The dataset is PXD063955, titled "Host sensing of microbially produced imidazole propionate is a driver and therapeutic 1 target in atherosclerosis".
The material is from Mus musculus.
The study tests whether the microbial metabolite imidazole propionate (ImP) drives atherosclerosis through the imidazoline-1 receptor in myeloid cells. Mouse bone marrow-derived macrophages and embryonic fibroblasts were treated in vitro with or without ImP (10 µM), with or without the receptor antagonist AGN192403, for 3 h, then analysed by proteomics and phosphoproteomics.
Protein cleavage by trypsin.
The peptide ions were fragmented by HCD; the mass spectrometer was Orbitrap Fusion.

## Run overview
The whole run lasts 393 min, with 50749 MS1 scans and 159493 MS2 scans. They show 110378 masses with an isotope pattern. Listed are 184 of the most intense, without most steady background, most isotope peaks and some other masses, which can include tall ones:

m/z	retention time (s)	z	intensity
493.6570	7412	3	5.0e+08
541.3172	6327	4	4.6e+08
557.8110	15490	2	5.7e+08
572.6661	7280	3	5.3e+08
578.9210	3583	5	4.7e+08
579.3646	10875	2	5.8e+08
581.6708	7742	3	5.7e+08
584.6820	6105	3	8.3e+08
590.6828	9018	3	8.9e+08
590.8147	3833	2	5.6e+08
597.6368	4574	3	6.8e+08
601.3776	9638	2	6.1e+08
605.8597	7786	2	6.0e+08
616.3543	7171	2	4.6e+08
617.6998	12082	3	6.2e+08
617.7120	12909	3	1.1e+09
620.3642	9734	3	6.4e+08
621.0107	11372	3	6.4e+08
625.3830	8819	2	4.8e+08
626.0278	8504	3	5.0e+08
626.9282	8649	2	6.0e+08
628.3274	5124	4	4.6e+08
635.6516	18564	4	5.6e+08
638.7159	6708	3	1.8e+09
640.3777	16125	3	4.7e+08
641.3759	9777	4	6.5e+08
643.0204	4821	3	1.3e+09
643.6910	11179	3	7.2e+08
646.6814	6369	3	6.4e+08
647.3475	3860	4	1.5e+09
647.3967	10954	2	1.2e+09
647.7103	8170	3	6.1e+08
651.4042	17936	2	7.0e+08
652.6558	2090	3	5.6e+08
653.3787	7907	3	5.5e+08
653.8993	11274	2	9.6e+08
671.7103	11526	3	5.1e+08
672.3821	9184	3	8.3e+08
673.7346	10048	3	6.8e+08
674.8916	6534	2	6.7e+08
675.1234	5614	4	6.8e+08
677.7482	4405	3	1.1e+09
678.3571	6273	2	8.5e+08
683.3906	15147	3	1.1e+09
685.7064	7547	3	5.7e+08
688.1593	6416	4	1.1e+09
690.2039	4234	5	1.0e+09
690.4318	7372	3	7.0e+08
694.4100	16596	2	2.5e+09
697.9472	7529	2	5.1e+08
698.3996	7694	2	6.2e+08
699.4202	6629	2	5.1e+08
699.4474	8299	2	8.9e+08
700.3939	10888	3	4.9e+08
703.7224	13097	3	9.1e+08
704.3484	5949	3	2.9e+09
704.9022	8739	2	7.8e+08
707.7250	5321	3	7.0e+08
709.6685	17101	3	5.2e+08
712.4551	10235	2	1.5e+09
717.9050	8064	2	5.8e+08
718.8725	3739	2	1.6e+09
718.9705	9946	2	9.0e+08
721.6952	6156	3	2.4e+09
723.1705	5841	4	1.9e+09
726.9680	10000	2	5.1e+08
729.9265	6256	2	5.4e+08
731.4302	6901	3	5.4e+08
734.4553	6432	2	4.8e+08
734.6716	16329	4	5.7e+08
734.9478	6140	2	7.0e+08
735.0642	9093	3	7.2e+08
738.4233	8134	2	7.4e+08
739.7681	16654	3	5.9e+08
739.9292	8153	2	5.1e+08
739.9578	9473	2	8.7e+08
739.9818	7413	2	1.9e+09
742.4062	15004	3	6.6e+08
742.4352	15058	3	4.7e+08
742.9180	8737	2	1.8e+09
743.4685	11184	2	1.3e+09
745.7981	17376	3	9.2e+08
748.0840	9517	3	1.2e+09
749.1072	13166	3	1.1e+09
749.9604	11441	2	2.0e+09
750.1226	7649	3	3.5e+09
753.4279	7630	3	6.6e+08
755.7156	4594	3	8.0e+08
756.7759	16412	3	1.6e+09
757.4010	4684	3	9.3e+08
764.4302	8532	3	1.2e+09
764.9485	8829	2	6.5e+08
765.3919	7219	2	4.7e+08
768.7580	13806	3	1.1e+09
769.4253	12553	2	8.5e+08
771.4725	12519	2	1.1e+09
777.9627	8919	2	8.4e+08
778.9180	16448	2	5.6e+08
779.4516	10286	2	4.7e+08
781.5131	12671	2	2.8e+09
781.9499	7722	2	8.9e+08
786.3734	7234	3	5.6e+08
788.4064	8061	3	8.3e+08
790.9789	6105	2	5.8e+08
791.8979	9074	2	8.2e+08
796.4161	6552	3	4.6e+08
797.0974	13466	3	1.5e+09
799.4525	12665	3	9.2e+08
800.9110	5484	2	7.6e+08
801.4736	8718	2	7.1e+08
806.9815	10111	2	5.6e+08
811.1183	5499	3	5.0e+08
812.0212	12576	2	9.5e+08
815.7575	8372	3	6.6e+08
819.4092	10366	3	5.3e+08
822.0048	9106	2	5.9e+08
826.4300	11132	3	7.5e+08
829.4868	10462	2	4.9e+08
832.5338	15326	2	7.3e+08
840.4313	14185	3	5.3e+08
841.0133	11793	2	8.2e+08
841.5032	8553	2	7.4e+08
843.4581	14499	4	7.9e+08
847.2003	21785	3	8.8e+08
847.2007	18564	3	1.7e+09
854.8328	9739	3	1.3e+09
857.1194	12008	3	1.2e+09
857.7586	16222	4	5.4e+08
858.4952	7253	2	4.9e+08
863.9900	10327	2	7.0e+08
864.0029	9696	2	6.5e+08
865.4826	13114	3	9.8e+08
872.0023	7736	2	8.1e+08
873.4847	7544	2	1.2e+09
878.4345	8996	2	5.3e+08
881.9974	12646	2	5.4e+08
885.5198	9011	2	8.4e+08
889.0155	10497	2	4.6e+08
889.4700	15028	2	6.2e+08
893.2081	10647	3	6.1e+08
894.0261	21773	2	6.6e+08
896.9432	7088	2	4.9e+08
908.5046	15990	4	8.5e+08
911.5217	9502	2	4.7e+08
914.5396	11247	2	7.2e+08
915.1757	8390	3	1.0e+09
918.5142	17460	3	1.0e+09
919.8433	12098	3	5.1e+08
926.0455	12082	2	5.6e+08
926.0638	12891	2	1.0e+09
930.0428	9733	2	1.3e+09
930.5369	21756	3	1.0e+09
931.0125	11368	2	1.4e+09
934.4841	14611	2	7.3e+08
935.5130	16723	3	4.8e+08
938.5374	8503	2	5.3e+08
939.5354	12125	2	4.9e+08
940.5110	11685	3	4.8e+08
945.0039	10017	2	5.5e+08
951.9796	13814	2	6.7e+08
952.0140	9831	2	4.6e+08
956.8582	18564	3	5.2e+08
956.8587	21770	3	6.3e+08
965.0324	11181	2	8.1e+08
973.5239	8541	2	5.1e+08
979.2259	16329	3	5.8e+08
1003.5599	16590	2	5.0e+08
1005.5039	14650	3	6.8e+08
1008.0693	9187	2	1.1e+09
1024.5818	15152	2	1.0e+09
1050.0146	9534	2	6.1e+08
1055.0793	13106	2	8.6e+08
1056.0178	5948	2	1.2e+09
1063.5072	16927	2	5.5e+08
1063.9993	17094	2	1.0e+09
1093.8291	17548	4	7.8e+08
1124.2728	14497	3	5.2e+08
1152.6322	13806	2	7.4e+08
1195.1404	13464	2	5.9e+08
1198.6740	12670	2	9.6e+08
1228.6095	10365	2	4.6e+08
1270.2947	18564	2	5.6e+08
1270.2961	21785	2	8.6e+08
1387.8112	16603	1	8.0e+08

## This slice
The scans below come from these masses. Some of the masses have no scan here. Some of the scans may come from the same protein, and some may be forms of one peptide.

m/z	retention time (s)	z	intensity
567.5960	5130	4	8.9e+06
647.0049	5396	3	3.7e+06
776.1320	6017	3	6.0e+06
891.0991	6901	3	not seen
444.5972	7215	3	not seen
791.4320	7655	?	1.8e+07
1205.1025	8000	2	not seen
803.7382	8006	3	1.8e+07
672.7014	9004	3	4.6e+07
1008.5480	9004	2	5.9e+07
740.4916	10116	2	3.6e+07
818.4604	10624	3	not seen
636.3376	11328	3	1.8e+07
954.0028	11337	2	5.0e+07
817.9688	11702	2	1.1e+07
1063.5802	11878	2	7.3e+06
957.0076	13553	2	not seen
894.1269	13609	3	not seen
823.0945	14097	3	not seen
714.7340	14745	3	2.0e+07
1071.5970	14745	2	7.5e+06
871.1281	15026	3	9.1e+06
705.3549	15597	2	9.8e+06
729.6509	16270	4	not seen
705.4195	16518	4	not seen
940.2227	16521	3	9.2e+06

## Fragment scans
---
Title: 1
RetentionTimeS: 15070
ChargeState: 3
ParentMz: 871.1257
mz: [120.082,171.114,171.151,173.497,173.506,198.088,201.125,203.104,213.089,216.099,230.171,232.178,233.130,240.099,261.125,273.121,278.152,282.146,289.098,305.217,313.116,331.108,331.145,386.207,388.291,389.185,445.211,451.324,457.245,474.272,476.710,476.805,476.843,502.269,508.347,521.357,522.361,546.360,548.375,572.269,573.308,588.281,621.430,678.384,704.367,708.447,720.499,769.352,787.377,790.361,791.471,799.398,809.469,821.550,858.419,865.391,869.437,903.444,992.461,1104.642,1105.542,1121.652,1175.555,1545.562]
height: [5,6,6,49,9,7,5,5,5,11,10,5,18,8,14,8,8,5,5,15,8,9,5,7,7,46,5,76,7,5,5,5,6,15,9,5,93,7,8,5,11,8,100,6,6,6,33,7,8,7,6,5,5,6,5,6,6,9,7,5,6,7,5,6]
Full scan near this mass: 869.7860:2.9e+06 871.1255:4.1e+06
Ranked matches:
1. TTPYQIAC(cam)GISQGLADNTVVAK(tmtpro) 0.90
Protein: Threonine--tRNA ligase 1, cytoplasmic (Tars1, Q9D0R2)
Interpreted peaks: {"171.114": "int. GI", "198.088": "int. SQ-H2O", "201.125": "int. IS", "203.104": "b2", "216.099": "int. SQ", "233.130": "int. PY-CO", "261.125": "int. PY", "273.121": "int. SQG", "282.146": "b3-H2O", "289.098": "int. AC(cam)G", "305.217": "intact tag", "331.145": "int. C(cam)GI", "386.207": "int. GISQ", "389.185": "int. PYQ", "445.211": "b4-H2O", "451.324": "y1", "502.269": "int. PYQI", "522.361": "y2", "573.308": "int. PYQIA", "621.430": "y3", "704.367": "b6", "720.499": "y4", "821.550": "y5", "992.461": "b9", "1105.542": "b10", "1121.652": "y8", "1175.555": "b11-NH3"}

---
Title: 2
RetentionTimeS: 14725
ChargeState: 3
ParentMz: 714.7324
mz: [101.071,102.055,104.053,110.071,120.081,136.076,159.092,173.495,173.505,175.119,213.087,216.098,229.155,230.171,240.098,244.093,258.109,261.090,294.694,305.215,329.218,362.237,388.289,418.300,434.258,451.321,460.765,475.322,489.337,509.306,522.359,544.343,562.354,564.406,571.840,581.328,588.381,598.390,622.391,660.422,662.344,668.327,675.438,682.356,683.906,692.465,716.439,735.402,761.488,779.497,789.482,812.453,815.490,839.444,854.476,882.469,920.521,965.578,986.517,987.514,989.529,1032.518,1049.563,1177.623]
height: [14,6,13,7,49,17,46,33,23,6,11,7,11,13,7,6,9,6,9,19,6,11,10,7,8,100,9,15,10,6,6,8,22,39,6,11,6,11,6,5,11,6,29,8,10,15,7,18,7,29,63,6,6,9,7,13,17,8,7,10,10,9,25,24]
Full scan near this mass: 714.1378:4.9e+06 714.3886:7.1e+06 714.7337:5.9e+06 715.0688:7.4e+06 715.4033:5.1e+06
Ranked matches:
1. (tmtpro)-GISLNMEQWSQLK(tmtpro) 0.99
Protein: Activated RNA polymerase II transcriptional coactivator p15 (Sub1, P11031)
Interpreted peaks: {"101.071": "imm. Q", "102.055": "imm. E", "104.053": "imm. M", "159.092": "imm. W", "216.098": "int. SQ", "240.098": "int. EQ-H2O", "258.109": "int. EQ", "261.090": "int. ME", "305.215": "intact tag", "362.237": "b1", "451.321": "y1", "475.322": "b2", "544.343": "b3-H2O", "562.354": "b3", "564.406": "y2", "675.438": "b4", "692.465": "y3", "761.488": "y4-H2O", "779.497": "y4", "789.482": "b5", "882.469": "y12-NH3^2", "920.521": "b6", "965.578": "y5", "1049.563": "b7", "1177.623": "b8"}
Looks chimeric with: (tmtpro)-GFLGC(cam)FPDIIGAHK(tmtpro) [z=3] - b2 509.306, y2 588.381, b3 622.391, y4 716.439, b5 839.444, b6 986.517

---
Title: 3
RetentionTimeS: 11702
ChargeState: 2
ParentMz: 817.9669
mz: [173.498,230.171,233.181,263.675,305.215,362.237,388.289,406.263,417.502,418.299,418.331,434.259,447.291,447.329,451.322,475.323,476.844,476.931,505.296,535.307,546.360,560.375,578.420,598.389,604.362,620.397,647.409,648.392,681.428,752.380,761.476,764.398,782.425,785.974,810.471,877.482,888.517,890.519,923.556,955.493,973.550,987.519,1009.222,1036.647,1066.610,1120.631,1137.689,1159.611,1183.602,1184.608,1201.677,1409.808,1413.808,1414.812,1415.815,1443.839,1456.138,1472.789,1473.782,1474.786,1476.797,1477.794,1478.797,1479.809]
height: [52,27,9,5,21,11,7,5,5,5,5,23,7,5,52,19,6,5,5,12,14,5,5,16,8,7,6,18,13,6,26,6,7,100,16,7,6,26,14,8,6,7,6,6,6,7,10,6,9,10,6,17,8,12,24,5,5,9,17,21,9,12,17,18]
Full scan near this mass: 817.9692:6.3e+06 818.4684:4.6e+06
Ranked matches:
1. (tmtpro)-ETLLEM(ox)FK(tmtpro) 0.99
Protein: Threonine--tRNA ligase 1, cytoplasmic (Tars1, Q9D0R2)
Interpreted peaks: {"305.215": "intact tag", "406.263": "a1", "434.259": "b1", "451.322": "y1", "535.307": "b2", "598.389": "y2", "620.397": "a3", "648.392": "b3", "681.428": "y3-CH4SO", "761.476": "b4", "785.974": "precursor-CH4SO^2", "810.471": "y4-CH4SO", "890.519": "b5", "923.556": "y5-CH4SO", "973.550": "b6-CH4SO", "1036.647": "y6-CH4SO", "1120.631": "b7-CH4SO", "1137.689": "y7-CH4SO", "1201.677": "y7"}

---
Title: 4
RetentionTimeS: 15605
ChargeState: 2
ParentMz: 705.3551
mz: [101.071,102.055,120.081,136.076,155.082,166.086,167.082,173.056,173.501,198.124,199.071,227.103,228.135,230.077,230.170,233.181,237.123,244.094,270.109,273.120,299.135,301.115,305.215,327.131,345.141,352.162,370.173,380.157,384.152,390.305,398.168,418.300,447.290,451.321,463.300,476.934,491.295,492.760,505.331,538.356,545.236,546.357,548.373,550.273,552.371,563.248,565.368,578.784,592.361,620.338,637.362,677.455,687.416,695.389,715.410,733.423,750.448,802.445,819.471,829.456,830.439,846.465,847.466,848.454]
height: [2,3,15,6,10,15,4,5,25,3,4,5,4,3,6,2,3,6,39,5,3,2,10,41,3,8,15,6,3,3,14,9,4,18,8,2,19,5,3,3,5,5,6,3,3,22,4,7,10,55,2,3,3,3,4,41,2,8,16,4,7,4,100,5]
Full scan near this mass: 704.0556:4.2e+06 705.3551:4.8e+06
Ranked matches:
1. (tmtpro)-WELNPGDGAF 0.99
Protein: Threonine--tRNA ligase 1, cytoplasmic (Tars1, Q9D0R2)
Interpreted peaks: {"102.055": "imm. E", "120.081": "imm. F", "155.082": "int. PG", "166.086": "y1", "173.056": "int. GD", "228.135": "int. LN", "230.077": "int. GDG", "237.123": "y2", "244.094": "int. DGA", "270.109": "int. PGD", "301.115": "int. GDGA", "305.215": "intact tag", "327.131": "int. PGDG", "384.152": "int. NPGD", "398.168": "int. PGDGA", "463.300": "a1", "491.295": "b1", "545.236": "y6-H2O", "563.248": "y6", "620.338": "b2", "715.410": "b3-H2O", "733.423": "b3", "819.471": "a4", "829.456": "b4-H2O", "830.439": "b4-NH3", "847.466": "b4"}

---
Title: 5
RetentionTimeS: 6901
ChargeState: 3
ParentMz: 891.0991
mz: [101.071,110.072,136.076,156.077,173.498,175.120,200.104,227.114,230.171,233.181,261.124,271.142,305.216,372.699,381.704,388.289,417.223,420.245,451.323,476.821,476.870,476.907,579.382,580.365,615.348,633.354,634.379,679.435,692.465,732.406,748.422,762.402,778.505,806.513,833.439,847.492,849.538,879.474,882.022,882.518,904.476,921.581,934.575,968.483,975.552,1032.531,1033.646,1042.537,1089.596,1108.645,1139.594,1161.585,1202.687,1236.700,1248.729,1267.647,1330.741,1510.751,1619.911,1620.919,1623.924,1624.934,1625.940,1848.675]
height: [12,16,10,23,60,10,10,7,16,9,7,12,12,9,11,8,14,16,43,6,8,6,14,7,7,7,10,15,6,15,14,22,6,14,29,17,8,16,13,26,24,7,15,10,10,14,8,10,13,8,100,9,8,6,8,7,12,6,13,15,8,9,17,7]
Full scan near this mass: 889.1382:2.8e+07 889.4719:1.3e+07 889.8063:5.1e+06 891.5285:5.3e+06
Ranked matches:
1. (tmtpro)-GPSSEAAQEGDAQPYFSQSVGVR 0.99
Protein: Protein transport protein Sec16A (Sec16a, E9QAT4)
Interpreted peaks: {"101.071": "imm. Q", "136.076": "imm. Y", "175.120": "y1", "271.142": "int. AAQ", "305.216": "intact tag", "615.348": "b4-H2O", "633.354": "b4", "732.406": "y7", "762.402": "b5", "833.439": "b6", "879.474": "y8", "904.476": "b7", "1032.531": "b8", "1042.537": "y9", "1139.594": "y10", "1161.585": "b9", "1267.647": "y11", "1510.751": "y14"}

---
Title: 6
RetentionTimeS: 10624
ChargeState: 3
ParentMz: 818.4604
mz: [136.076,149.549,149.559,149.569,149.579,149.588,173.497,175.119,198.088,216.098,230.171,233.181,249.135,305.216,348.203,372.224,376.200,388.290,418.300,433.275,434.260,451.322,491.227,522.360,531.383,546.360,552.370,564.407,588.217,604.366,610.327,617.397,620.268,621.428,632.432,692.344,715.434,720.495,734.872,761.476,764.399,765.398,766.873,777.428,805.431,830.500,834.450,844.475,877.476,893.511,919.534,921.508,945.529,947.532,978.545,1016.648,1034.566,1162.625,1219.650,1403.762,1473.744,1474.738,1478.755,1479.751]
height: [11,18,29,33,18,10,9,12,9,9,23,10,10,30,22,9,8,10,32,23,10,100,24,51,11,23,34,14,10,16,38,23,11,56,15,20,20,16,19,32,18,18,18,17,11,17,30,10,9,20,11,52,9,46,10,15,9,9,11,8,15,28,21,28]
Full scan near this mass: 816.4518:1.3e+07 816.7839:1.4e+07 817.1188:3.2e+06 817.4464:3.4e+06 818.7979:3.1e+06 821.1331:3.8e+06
Compared with scan 1, this peptide measures about 158.00 Da lighter. The peaks in common include scan 1's y1, y2, y3 and y4. Moved by the same mass: that scan's b6 to 546.360 (b2 here), b9 to 834.450 (b5 here), b10 to 947.532 (b6 here).
Ranked matches:
1. (tmtpro)-QIAC(cam)GISQGLADNTVVAK(tmtpro) 0.99
Protein: Threonine--tRNA ligase 1, cytoplasmic (Tars1, Q9D0R2)
Interpreted peaks: {"305.216": "intact tag", "433.275": "b1", "451.322": "y1", "522.360": "y2", "546.360": "b2", "617.397": "b3", "621.428": "y3", "720.495": "y4", "777.428": "b4", "834.450": "b5", "919.534": "a6", "947.532": "b6", "1034.566": "b7", "1162.625": "b8", "1219.650": "b9", "1403.762": "b11"}

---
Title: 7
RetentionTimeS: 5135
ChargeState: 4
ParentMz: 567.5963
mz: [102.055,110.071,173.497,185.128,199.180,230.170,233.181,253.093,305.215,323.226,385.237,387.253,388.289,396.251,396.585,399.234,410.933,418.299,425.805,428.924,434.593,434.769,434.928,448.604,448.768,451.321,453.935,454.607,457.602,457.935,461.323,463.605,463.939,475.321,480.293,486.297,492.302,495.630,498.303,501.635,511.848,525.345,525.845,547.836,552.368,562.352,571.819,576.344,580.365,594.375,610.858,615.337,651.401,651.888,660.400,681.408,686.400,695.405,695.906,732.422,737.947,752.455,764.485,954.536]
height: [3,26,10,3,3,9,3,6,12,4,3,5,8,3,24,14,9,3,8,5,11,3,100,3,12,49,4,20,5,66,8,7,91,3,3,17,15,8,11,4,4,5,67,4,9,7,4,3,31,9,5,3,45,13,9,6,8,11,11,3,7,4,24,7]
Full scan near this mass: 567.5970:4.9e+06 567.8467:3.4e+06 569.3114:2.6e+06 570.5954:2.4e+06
Ranked matches:
1. (tmtpro)-LK(tmtpro)AEHDSILAEK(tmtpro) as its M+1 isotope 0.99
Protein: Threonine--tRNA ligase 1, cytoplasmic (Tars1, Q9D0R2)
Interpreted peaks: {"102.055": "imm. E", "110.071": "imm. H", "185.128": "int. LA", "253.093": "int. HD", "305.215": "intact tag", "396.585": "b5^3", "418.299": "b1", "425.805": "b2^2", "434.928": "b6^3", "451.321": "y1", "461.323": "b3^2", "463.939": "b7^3", "501.635": "b8^3", "525.845": "b4^2", "562.352": "y2-H2O", "580.365": "y2", "594.375": "b5^2", "651.401": "y3", "651.888": "b6^2", "686.400": "b7-H2O^2", "695.405": "b7^2", "695.906": "b7^2 13C", "764.485": "y4"}

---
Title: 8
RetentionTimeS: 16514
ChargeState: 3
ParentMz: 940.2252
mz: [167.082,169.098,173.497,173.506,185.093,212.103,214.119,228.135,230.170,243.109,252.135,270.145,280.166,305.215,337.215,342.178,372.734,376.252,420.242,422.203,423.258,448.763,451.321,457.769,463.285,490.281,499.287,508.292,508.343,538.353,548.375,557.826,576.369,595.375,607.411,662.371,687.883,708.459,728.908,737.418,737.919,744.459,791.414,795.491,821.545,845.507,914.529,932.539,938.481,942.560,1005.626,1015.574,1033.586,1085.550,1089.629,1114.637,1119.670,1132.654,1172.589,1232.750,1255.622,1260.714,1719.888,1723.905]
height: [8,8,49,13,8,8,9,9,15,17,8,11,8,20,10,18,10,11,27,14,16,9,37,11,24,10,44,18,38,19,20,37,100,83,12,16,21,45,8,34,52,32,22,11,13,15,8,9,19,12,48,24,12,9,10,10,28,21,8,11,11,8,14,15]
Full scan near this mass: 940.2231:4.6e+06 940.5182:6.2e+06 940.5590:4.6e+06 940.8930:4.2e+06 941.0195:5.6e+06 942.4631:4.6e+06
Ranked matches:
1. (tmtpro)-ASIPATSTVQNVLINPSLIGSK(tmtpro) 0.99
Protein: Transcription initiation factor TFIID subunit 9 (Taf9, Q8VI33)
Interpreted peaks: {"167.082": "int. PS-H2O", "169.098": "int. PA", "185.093": "int. PS", "212.103": "int. NP", "214.119": "int. NV", "228.135": "int. VQ", "243.109": "int. QN", "252.135": "int. PAT-H2O", "270.145": "int. PAT", "305.215": "intact tag", "342.178": "int. VQN", "376.252": "b1", "451.321": "y1", "463.285": "b2", "538.353": "y2", "548.375": "a3", "576.369": "b3", "595.375": "y3", "708.459": "y4", "744.459": "b5", "821.545": "y5", "845.507": "b6", "914.529": "b7-H2O", "932.539": "b7", "1005.626": "y7", "1015.574": "b8-H2O", "1033.586": "b8", "1114.637": "b9-H2O", "1119.670": "y8", "1132.654": "b9", "1232.750": "y9", "1260.714": "b10"}
Looks chimeric with: (tmtpro)-DLEEFFSTVGK(tmtpro) [z=2] - y2 508.343, y3 607.411, b3 662.371, b4 791.414, y5 795.491, b5 938.481, y6 942.560, b6 1085.550, y7 1089.629, b7 1172.589

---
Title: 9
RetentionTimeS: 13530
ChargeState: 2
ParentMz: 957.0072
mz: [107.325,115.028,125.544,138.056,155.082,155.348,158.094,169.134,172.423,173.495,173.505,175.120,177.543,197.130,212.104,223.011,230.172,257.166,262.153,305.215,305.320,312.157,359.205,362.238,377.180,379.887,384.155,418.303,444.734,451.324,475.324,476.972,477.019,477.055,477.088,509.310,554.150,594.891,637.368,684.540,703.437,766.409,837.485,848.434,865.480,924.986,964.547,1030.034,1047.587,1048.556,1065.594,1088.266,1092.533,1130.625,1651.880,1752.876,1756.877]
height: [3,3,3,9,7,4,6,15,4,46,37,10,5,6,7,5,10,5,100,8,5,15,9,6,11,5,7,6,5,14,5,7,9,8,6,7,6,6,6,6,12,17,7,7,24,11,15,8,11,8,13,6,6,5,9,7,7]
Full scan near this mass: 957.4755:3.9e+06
Ranked matches:
1. (tmtpro)-GFQEVVTPNIFN(deam)SR 0.99
Protein: Threonine--tRNA ligase 1, cytoplasmic (Tars1, Q9D0R2)
Interpreted peaks: {"158.094": "y1-NH3", "175.120": "y1", "212.104": "int. PN", "262.153": "y2", "305.215": "intact tag", "362.238": "b1", "377.180": "y3", "509.310": "b2", "637.368": "b3", "766.409": "b4", "837.485": "a5", "848.434": "y7", "865.480": "b5", "964.547": "b6", "1047.587": "b7-H2O", "1048.556": "y9", "1065.594": "b7", "1651.880": "b12"}

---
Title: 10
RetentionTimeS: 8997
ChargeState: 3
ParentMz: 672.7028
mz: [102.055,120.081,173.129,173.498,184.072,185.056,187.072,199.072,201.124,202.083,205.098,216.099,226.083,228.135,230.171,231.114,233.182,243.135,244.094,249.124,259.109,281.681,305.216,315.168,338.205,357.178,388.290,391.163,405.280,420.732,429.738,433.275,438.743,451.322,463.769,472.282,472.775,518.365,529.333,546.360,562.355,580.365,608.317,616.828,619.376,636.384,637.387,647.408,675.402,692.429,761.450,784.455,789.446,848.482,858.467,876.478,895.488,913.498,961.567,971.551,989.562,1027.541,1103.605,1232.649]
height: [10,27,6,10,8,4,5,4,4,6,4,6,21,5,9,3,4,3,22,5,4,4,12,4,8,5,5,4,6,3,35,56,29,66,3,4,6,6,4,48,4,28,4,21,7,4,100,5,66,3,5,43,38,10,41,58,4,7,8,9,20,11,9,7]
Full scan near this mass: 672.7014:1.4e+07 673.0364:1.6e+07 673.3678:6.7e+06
Ranked matches:
1. (tmtpro)-QLENSLNEFGEK(tmtpro) 0.99
Protein: Threonine--tRNA ligase 1, cytoplasmic (Tars1, Q9D0R2)
Interpreted peaks: {"102.055": "imm. E", "120.081": "imm. F", "173.129": "int. SL-CO", "184.072": "int. NS-H2O", "187.072": "int. GE", "201.124": "int. SL", "202.083": "int. NS", "205.098": "int. FG", "216.099": "int. EN-CO", "226.083": "int. EN-H2O", "228.135": "int. LN", "243.135": "int. LE", "244.094": "int. EN", "281.681": "y2-H2O^2", "305.216": "intact tag", "315.168": "int. NSL", "357.178": "int. LEN", "391.163": "int. NEF", "405.280": "a1", "433.275": "b1", "451.322": "y1", "518.365": "a2", "529.333": "b2-NH3", "546.360": "b2", "562.355": "y2-H2O", "580.365": "y2", "619.376": "y3-H2O", "637.387": "y3", "647.408": "a3", "675.402": "b3", "761.450": "a4", "784.455": "y4", "789.446": "b4", "848.482": "a5", "858.467": "b5-H2O", "876.478": "b5", "895.488": "y5-H2O", "913.498": "y5", "961.567": "a6", "971.551": "b6-H2O", "989.562": "b6", "1027.541": "y6", "1103.605": "b7", "1232.649": "b8"}

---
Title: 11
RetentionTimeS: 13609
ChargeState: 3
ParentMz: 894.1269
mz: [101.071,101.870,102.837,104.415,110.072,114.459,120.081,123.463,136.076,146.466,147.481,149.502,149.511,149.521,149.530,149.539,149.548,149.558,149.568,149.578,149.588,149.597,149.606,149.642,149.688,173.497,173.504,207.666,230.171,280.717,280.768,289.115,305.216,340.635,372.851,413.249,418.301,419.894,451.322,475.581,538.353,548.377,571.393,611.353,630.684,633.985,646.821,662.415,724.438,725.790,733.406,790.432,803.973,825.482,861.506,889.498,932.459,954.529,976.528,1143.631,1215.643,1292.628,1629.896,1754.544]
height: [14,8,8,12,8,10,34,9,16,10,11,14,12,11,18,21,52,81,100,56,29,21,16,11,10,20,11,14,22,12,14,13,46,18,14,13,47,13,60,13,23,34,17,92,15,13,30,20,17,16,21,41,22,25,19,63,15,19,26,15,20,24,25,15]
Ranked matches:
1. (tmtpro)-LEEGGVSSNDFSSLETLC(cam)K(tmtpro) 0.99
Protein: Threonine--tRNA ligase 1, cytoplasmic (Tars1, Q9D0R2)
Interpreted peaks: {"120.081": "imm. F", "289.115": "int. SSN", "305.216": "intact tag", "413.249": "y4^2", "418.301": "b1", "451.322": "y1", "611.353": "y2", "724.438": "y3", "733.406": "b4", "790.432": "b5", "825.482": "y4", "861.506": "a6", "889.498": "b6", "954.529": "y5", "976.528": "b7", "1292.628": "b10"}

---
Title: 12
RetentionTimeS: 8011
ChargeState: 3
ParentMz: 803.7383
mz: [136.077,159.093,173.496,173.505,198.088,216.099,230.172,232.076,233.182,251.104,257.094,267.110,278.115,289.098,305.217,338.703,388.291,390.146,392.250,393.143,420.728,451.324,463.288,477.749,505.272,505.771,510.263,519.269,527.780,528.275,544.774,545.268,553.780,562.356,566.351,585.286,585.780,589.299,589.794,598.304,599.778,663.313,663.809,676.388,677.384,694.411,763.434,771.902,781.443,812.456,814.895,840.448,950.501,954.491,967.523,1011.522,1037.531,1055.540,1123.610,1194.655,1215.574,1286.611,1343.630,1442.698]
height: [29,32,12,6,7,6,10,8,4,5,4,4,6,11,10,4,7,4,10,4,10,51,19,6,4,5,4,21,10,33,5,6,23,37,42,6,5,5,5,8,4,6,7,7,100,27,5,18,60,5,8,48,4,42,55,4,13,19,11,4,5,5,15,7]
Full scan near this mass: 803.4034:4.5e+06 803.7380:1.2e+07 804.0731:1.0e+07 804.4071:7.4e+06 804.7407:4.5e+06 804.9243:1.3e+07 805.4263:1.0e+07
Ranked matches:
1. (tmtpro)-SAVDYNTC(cam)AGVWSQDK(tmtpro) 0.99
Protein: YTH domain-containing family protein 2 (Ythdf2, Q91YT7)
Interpreted peaks: {"136.077": "imm. Y", "159.093": "imm. W", "198.088": "int. NT-H2O", "216.099": "int. NT", "232.076": "int. C(cam)A", "278.115": "int. YN", "289.098": "int. C(cam)AG", "305.217": "intact tag", "338.703": "y3-H2O^2", "390.146": "int. TC(cam)AG", "392.250": "b1", "393.143": "int. DYN", "451.324": "y1", "463.288": "b2", "562.356": "b3", "566.351": "y2", "677.384": "b4", "694.411": "y3", "763.434": "y4-H2O", "781.443": "y4", "812.456": "a5", "840.448": "b5", "950.501": "y5-NH3", "954.491": "b6", "967.523": "y5", "1037.531": "b7-H2O", "1055.540": "b7", "1123.610": "y7", "1194.655": "y8", "1215.574": "b8", "1286.611": "b9", "1343.630": "b10", "1442.698": "b11"}

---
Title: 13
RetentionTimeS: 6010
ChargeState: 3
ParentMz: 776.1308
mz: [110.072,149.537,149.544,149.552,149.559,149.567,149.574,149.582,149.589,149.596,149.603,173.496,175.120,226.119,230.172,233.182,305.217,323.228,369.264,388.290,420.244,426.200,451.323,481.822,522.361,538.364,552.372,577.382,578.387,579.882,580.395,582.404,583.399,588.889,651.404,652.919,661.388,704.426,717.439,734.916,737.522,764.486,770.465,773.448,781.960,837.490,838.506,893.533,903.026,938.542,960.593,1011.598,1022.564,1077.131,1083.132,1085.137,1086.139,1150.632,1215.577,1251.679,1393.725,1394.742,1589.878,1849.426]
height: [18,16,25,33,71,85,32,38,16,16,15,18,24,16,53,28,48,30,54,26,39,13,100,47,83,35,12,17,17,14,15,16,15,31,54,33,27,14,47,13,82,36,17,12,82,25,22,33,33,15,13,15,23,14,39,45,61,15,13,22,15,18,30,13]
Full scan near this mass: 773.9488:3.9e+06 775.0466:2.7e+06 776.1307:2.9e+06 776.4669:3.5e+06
Ranked matches:
1. (tmtpro)-K(tmtpro)PQLTQEELEAK(tmtpro) 0.99
Protein: Splicing factor, suppressor of white-apricot homolog (Sfswap, Q3USH5)
Interpreted peaks: {"226.119": "int. PQ", "305.217": "intact tag", "369.264": "b1^2", "451.323": "y1", "481.822": "b3^2", "522.361": "y2", "538.364": "b4^2", "579.882": "b5-H2O^2", "588.889": "b5^2", "651.404": "y3", "652.919": "b6^2", "717.439": "b7^2", "737.522": "b1", "764.486": "y4", "770.465": "precursor-NH3^3", "773.448": "b8-NH3^2", "781.960": "b8^2", "838.506": "b9^2", "893.533": "y5", "903.026": "b10^2", "938.542": "b11^2", "1150.632": "y7", "1251.679": "y8", "1589.878": "y11"}

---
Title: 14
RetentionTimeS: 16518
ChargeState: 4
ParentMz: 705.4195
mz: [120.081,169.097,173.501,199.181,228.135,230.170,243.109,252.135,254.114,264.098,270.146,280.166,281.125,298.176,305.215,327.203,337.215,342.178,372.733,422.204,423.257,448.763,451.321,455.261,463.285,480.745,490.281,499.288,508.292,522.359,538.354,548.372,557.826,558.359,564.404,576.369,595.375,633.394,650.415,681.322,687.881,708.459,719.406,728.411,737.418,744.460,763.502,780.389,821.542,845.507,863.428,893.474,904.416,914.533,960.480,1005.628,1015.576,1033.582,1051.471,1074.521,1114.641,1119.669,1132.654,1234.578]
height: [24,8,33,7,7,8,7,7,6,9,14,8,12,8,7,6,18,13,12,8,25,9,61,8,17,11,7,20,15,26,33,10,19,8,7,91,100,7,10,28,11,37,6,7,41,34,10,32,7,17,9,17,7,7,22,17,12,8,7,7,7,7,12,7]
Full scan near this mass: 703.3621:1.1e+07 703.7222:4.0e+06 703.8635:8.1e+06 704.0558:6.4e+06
Same neutral mass as scan 8, in a different charge state and at about the same time. The peaks in common include that scan's b9, y1, y2, y3, y4, y5, y7 and y8.
Ranked matches:
1. (tmtpro)-ASIPATSTVQNVLINPSLIGSK(tmtpro) 0.99
Protein: Transcription initiation factor TFIID subunit 9 (Taf9, Q8VI33)
Interpreted peaks: {"169.097": "int. PA", "228.135": "int. VQ", "243.109": "int. QN", "252.135": "int. PAT-H2O", "270.146": "int. PAT", "280.166": "int. SIP-H2O", "298.176": "int. SIP", "305.215": "intact tag", "327.203": "int. NVL", "342.178": "int. VQN", "451.321": "y1", "455.261": "int. QNVL", "463.285": "b2", "538.354": "y2", "548.372": "a3", "558.359": "b3-H2O", "576.369": "b3", "595.375": "y3", "708.459": "y4", "744.460": "b5", "821.542": "y5", "845.507": "b6", "914.533": "b7-H2O", "1005.628": "y7", "1015.576": "b8-H2O", "1033.582": "b8", "1114.641": "b9-H2O", "1119.669": "y8", "1132.654": "b9"}

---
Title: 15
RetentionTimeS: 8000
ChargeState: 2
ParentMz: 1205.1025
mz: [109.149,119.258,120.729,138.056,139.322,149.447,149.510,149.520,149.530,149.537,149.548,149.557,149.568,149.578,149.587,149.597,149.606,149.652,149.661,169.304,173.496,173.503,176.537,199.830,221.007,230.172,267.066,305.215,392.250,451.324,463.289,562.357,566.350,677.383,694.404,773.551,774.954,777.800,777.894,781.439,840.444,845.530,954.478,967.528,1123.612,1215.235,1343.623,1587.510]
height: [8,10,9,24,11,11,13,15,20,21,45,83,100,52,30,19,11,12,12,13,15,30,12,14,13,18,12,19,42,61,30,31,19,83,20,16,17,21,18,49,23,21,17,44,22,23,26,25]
The same neutral mass as scan 12, in a different charge state and at about the same time. Shared peaks include scan 12's b6, b10, y1, y2, y3, y4, y5 and y7.
Ranked matches:
1. (tmtpro)-SAVDYNTC(cam)AGVWSQDK(tmtpro) 0.99
Protein: YTH domain-containing family protein 2 (Ythdf2, Q91YT7)
Interpreted peaks: {"305.215": "intact tag", "392.250": "b1", "451.324": "y1", "463.289": "b2", "562.357": "b3", "566.350": "y2", "677.383": "b4", "694.404": "y3", "781.439": "y4", "840.444": "b5", "954.478": "b6", "967.528": "y5", "1123.612": "y7", "1343.623": "b10"}

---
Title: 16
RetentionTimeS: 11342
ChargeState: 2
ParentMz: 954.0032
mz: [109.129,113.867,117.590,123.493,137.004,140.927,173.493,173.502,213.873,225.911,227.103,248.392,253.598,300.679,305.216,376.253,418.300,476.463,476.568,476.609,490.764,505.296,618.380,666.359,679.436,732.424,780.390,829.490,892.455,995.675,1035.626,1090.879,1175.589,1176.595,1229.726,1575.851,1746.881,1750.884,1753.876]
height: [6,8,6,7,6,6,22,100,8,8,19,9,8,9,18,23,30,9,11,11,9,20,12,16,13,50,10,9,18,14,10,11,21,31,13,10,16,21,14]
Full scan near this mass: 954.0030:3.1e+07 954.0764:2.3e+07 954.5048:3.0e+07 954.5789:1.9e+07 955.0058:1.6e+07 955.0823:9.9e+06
Ranked matches:
1. (tmtpro)-AELNPWPEYINTR 0.99
Protein: Threonine--tRNA ligase 1, cytoplasmic (Tars1, Q9D0R2)
Interpreted peaks: {"305.216": "intact tag", "376.253": "b1", "505.296": "b2", "618.380": "b3", "666.359": "y5", "732.424": "b4", "892.455": "y7", "1175.589": "y9", "1176.595": "y9 13C"}

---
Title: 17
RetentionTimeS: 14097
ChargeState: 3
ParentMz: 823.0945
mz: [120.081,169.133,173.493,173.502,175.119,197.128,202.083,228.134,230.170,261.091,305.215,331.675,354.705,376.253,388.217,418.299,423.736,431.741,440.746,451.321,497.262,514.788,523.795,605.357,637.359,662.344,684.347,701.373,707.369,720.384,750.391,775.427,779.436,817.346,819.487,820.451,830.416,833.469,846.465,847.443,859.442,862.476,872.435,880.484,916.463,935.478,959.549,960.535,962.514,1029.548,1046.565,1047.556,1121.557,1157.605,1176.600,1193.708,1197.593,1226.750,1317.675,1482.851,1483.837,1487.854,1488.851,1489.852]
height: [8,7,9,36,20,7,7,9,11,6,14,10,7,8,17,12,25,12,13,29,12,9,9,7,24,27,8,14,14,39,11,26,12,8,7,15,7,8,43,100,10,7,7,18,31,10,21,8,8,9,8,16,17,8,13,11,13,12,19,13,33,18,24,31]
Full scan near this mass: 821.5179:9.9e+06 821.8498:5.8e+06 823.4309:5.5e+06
Ranked matches:
1. (tmtpro)-TAQDLETSPVWDLGSSSLTR 0.99
Protein: Protein transport protein Sec16A (Sec16a, E9QAT4)
Interpreted peaks: {"175.119": "y1", "305.215": "intact tag", "605.357": "b3", "707.369": "y7", "720.384": "b4", "820.451": "y8", "833.469": "b5", "935.478": "y9", "962.514": "b6", "1121.557": "y10", "1317.675": "y12"}
Looks chimeric with: (tmtpro)-FGQAATMEGIGAIGGTPPAFNR [z=3] - b3 637.359, y6 701.373, b5 779.436, y8 859.442, b6 880.484, y9 916.463, y10 1029.548, y12 1157.605, b9 1197.593

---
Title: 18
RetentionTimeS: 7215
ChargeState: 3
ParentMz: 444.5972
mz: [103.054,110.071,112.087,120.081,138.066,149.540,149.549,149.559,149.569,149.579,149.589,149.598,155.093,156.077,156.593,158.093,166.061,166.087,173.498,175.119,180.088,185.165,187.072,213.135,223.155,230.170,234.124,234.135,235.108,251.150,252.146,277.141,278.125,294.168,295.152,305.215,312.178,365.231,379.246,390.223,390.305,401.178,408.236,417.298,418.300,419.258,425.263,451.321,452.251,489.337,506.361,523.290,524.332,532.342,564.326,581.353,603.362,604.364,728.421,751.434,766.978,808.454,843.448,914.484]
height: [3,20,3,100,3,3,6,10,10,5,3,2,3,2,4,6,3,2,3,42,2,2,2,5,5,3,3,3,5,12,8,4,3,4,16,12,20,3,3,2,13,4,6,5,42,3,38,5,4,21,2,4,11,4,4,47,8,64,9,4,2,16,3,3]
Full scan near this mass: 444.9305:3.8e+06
Ranked matches:
1. (tmtpro)-LADFGVLHR 0.99
Protein: Threonine--tRNA ligase 1, cytoplasmic (Tars1, Q9D0R2)
Interpreted peaks: {"110.071": "imm. H", "112.087": "imm. R-NH3", "120.081": "imm. F", "156.593": "y2^2", "158.093": "y1-NH3", "175.119": "y1", "187.072": "int. AD", "213.135": "y3^2", "223.155": "int. LH-CO", "251.150": "int. LH", "294.168": "y2-H2O", "295.152": "y2-NH3", "305.215": "intact tag", "312.178": "y2", "390.305": "a1", "408.236": "y3-NH3", "418.300": "b1", "425.263": "y3", "489.337": "b2", "524.332": "y4", "564.326": "y5-NH3", "581.353": "y5", "604.364": "b3", "728.421": "y6", "751.434": "b4", "808.454": "b5", "843.448": "y7", "914.484": "y8"}

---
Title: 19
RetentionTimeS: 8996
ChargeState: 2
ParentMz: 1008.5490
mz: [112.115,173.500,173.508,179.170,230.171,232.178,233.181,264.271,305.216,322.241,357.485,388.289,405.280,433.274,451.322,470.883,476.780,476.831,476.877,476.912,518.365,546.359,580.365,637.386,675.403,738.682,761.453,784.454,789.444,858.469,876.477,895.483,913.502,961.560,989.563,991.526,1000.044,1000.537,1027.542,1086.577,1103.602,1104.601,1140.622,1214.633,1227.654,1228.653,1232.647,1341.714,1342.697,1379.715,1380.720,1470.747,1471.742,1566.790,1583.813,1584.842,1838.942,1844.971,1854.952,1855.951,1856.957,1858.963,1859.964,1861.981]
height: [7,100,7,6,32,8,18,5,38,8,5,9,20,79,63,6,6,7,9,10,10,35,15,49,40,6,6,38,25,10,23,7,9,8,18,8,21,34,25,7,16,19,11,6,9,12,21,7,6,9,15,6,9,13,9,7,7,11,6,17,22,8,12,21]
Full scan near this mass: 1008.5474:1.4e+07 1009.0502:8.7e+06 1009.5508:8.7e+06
Same neutral mass as scan 10, in a different charge state and at about the same time. The peaks in common include scan 10's b7, b8, y1, y2, y3, y4, y5 and y6.
Ranked matches:
1. (tmtpro)-QLENSLNEFGEK(tmtpro) 0.99
Protein: Threonine--tRNA ligase 1, cytoplasmic (Tars1, Q9D0R2)
Interpreted peaks: {"305.216": "intact tag", "405.280": "a1", "433.274": "b1", "451.322": "y1", "518.365": "a2", "546.359": "b2", "580.365": "y2", "637.386": "y3", "675.403": "b3", "761.453": "a4", "784.454": "y4", "789.444": "b4", "858.469": "b5-H2O", "876.477": "b5", "895.483": "y5-H2O", "913.502": "y5", "961.560": "a6", "989.563": "b6", "1000.044": "precursor-NH3^2", "1000.537": "precursor-NH3^2 13C", "1027.542": "y6", "1086.577": "b7-NH3", "1103.602": "b7", "1104.601": "b7 13C", "1140.622": "y7", "1214.633": "b8-H2O", "1227.654": "y8", "1228.653": "y8 13C", "1232.647": "b8", "1379.715": "b9", "1470.747": "y10", "1471.742": "y10 13C", "1566.790": "y11-NH3"}

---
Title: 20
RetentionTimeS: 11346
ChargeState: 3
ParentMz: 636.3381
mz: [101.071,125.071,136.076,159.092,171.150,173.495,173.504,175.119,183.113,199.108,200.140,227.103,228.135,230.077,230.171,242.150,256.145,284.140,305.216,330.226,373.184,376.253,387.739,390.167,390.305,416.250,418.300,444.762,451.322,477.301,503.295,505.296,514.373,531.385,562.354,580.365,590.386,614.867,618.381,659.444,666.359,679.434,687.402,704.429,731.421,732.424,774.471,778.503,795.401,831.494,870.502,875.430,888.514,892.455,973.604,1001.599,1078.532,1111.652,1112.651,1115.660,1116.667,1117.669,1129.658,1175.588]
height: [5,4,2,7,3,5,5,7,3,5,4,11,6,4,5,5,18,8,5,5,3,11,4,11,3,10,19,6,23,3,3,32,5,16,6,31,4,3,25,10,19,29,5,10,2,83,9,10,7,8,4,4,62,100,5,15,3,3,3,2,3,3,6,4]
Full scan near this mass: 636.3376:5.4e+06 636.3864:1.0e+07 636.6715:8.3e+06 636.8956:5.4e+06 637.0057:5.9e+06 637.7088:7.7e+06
Same neutral mass as scan 16, at another charge and at about the same time. Recurring here: scan 16's b1, b2, b3, b4, y5, y7 and y9.
Ranked matches:
1. (tmtpro)-AELNPWPEYINTR 0.99
Protein: Threonine--tRNA ligase 1, cytoplasmic (Tars1, Q9D0R2)
Interpreted peaks: {"136.076": "imm. Y", "159.092": "imm. W", "175.119": "y1", "199.108": "int. PE-CO", "200.140": "int. LN-CO", "227.103": "int. PE", "228.135": "int. LN", "256.145": "int. PW-CO", "284.140": "int. PW", "305.216": "intact tag", "373.184": "y3-NH3", "376.253": "b1", "390.167": "int. PEY", "477.301": "a2", "503.295": "y4", "505.296": "b2", "590.386": "a3", "618.381": "b3", "666.359": "y5", "704.429": "a4", "732.424": "b4", "795.401": "y6", "875.430": "y7-NH3", "892.455": "y7", "1078.532": "y8", "1175.588": "y9"}
Looks chimeric with: (tmtpro)-ILQDGGLQVVEK(tmtpro) [z=3] - y1 451.322, b2 531.385, y2 580.365, b3 659.444, y3 679.434, b4 774.471, y4 778.503, b5 831.494, b6 888.514, b7 1001.599, b8 1129.658

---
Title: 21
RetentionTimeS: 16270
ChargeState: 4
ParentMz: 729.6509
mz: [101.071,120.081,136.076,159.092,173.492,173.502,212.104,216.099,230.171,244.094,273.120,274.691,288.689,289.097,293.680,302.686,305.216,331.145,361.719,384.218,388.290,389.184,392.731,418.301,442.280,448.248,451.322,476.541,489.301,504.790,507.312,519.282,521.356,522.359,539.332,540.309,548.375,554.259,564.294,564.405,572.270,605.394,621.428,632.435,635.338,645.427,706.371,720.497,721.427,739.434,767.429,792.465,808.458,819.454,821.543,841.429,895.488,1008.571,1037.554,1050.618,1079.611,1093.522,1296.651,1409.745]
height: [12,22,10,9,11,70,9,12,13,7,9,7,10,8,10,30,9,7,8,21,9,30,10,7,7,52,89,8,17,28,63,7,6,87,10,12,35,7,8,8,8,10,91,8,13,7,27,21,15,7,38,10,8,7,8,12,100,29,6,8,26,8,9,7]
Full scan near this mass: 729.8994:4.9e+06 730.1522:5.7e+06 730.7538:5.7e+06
Relative to scan 1, the neutral mass is about 304.22 Da heavier. The peaks in common include that scan's y1, y2, y3, y4 and y5. Shifted by that mass: scan 1's b2 to 507.312, b6 to 1008.571, b10 to 1409.745.
Ranked matches:
1. (tmtpro)-TTPYQIAC(cam)GISQGLADNTVVAK(tmtpro) 0.99
Protein: Threonine--tRNA ligase 1, cytoplasmic (Tars1, Q9D0R2)
Interpreted peaks: {"101.071": "imm. Q", "136.076": "imm. Y", "216.099": "int. SQ", "273.120": "int. SQG", "289.097": "int. AC(cam)G", "305.216": "intact tag", "331.145": "int. C(cam)GI", "389.184": "int. PYQ", "451.322": "y1", "489.301": "b2-H2O", "507.312": "b2", "522.359": "y2", "621.428": "y3", "720.497": "y4", "739.434": "a4", "767.429": "b4", "821.543": "y5", "895.488": "b5", "1008.571": "b6", "1050.618": "y7", "1079.611": "b7", "1409.745": "b10"}

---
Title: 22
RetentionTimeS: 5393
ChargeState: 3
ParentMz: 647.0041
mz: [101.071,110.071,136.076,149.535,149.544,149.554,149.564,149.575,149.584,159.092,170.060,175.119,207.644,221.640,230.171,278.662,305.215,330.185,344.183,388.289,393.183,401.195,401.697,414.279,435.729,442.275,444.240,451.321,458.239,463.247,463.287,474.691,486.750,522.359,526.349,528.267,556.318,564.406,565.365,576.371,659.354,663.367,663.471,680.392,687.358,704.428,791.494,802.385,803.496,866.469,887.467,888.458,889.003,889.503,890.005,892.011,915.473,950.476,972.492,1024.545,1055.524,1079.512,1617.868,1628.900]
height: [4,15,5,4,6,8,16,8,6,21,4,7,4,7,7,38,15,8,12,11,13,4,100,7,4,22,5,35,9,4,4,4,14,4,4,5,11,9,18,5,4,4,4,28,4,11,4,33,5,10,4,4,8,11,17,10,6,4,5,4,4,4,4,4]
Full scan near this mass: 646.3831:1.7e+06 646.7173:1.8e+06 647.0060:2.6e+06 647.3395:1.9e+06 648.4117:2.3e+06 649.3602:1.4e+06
Ranked matches:
1. (tmtpro)-HNMDIGTWDNK(tmtpro) 0.99
Protein: YTH domain-containing family protein 2 (Ythdf2, Q91YT7) (or a close relative)
Interpreted peaks: {"110.071": "imm. H", "159.092": "imm. W", "221.640": "b1^2", "278.662": "b2^2", "305.215": "intact tag", "344.183": "b3^2", "393.183": "b4-NH3^2", "401.697": "b4^2", "414.279": "a1", "442.275": "b1", "451.321": "y1", "458.239": "b5^2", "486.750": "b6^2", "528.267": "b7-H2O^2", "556.318": "b2", "565.365": "y2", "663.367": "y3-NH3", "680.392": "y3", "687.358": "b3", "802.385": "b4", "866.469": "y4", "915.473": "b5", "972.492": "b6", "1024.545": "y6", "1055.524": "b7-H2O"}

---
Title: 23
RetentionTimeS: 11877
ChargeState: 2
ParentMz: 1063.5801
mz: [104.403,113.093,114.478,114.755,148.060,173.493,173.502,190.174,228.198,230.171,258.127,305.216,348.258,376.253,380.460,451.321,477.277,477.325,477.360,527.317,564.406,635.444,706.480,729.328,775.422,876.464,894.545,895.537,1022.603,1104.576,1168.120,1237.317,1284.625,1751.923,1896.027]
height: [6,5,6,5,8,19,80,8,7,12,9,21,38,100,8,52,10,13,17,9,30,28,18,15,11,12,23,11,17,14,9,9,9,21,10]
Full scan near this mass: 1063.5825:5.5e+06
Ranked matches:
1. (tmtpro)-APGMNTIDQGMAALK(tmtpro) 0.99
Protein: YTH domain-containing family protein 2 (Ythdf2, Q91YT7)
Interpreted peaks: {"305.216": "intact tag", "348.258": "a1", "376.253": "b1", "451.321": "y1", "564.406": "y2", "635.444": "y3", "706.480": "y4", "876.464": "b6", "894.545": "y6", "1022.603": "y7", "1104.576": "b8"}

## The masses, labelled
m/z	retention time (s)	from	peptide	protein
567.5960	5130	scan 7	(tmtpro)-LK(tmtpro)AEHDSILAEK(tmtpro) as its M+1 isotope	Tars1
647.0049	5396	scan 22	(tmtpro)-HNMDIGTWDNK(tmtpro)	Ythdf2 (or a close relative)
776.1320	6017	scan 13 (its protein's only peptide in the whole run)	(tmtpro)-K(tmtpro)PQLTQEELEAK(tmtpro)	Sfswap (rests on one peptide)
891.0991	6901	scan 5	(tmtpro)-GPSSEAAQEGDAQPYFSQSVGVR	Sec16a
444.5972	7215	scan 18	(tmtpro)-LADFGVLHR	Tars1
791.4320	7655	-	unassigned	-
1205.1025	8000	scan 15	(tmtpro)-SAVDYNTC(cam)AGVWSQDK(tmtpro)	Ythdf2
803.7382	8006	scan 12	(tmtpro)-SAVDYNTC(cam)AGVWSQDK(tmtpro)	Ythdf2
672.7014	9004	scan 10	(tmtpro)-QLENSLNEFGEK(tmtpro)	Tars1
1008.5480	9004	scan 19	(tmtpro)-QLENSLNEFGEK(tmtpro)	Tars1
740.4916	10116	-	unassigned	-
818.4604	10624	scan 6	(tmtpro)-QIAC(cam)GISQGLADNTVVAK(tmtpro)	Tars1
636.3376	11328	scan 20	(tmtpro)-AELNPWPEYINTR	Tars1
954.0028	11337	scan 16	(tmtpro)-AELNPWPEYINTR	Tars1
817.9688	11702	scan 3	(tmtpro)-ETLLEM(ox)FK(tmtpro)	Tars1
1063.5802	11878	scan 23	(tmtpro)-APGMNTIDQGMAALK(tmtpro)	Ythdf2
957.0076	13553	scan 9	(tmtpro)-GFQEVVTPNIFN(deam)SR	Tars1
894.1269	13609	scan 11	(tmtpro)-LEEGGVSSNDFSSLETLC(cam)K(tmtpro)	Tars1
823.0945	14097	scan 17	(tmtpro)-TAQDLETSPVWDLGSSSLTR	Sec16a
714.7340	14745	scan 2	(tmtpro)-GISLNMEQWSQLK(tmtpro)	Sub1
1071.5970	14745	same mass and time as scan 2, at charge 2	(tmtpro)-GISLNMEQWSQLK(tmtpro)	Sub1
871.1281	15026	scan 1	TTPYQIAC(cam)GISQGLADNTVVAK(tmtpro)	Tars1
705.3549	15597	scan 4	(tmtpro)-WELNPGDGAF	Tars1
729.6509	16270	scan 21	(tmtpro)-TTPYQIAC(cam)GISQGLADNTVVAK(tmtpro)	Tars1
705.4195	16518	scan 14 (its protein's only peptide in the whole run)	(tmtpro)-ASIPATSTVQNVLINPSLIGSK(tmtpro)	Taf9 (rests on one peptide)
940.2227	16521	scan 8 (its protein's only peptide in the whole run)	(tmtpro)-ASIPATSTVQNVLINPSLIGSK(tmtpro)	Taf9 (rests on one peptide)

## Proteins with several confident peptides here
- Scans 1, 3, 4, 6, 7, 9, 10, 11, 16, 18, 19, 20 and 21: 10 peptides of Threonine--tRNA ligase 1, cytoplasmic (Tars1, Q9D0R2). These scans cover residues 44-56, 63-74, 99-120, 188-206, 223-230, 367-380, 433-441 and 517-538 of its 722 residues.
- Scans 5 and 17: 2 peptides of Protein transport protein Sec16A (Sec16a, E9QAT4). These scans cover residues 419-441 and 2079-2098 of its 2357 residues.
- Scans 12, 15, 22 and 23: 3 peptides of YTH domain-containing family protein 2 (Ythdf2, Q91YT7). These scans cover residues 179-193, 271-281 and 475-490 of its 579 residues. 1 of the peptides could also come from a close relative.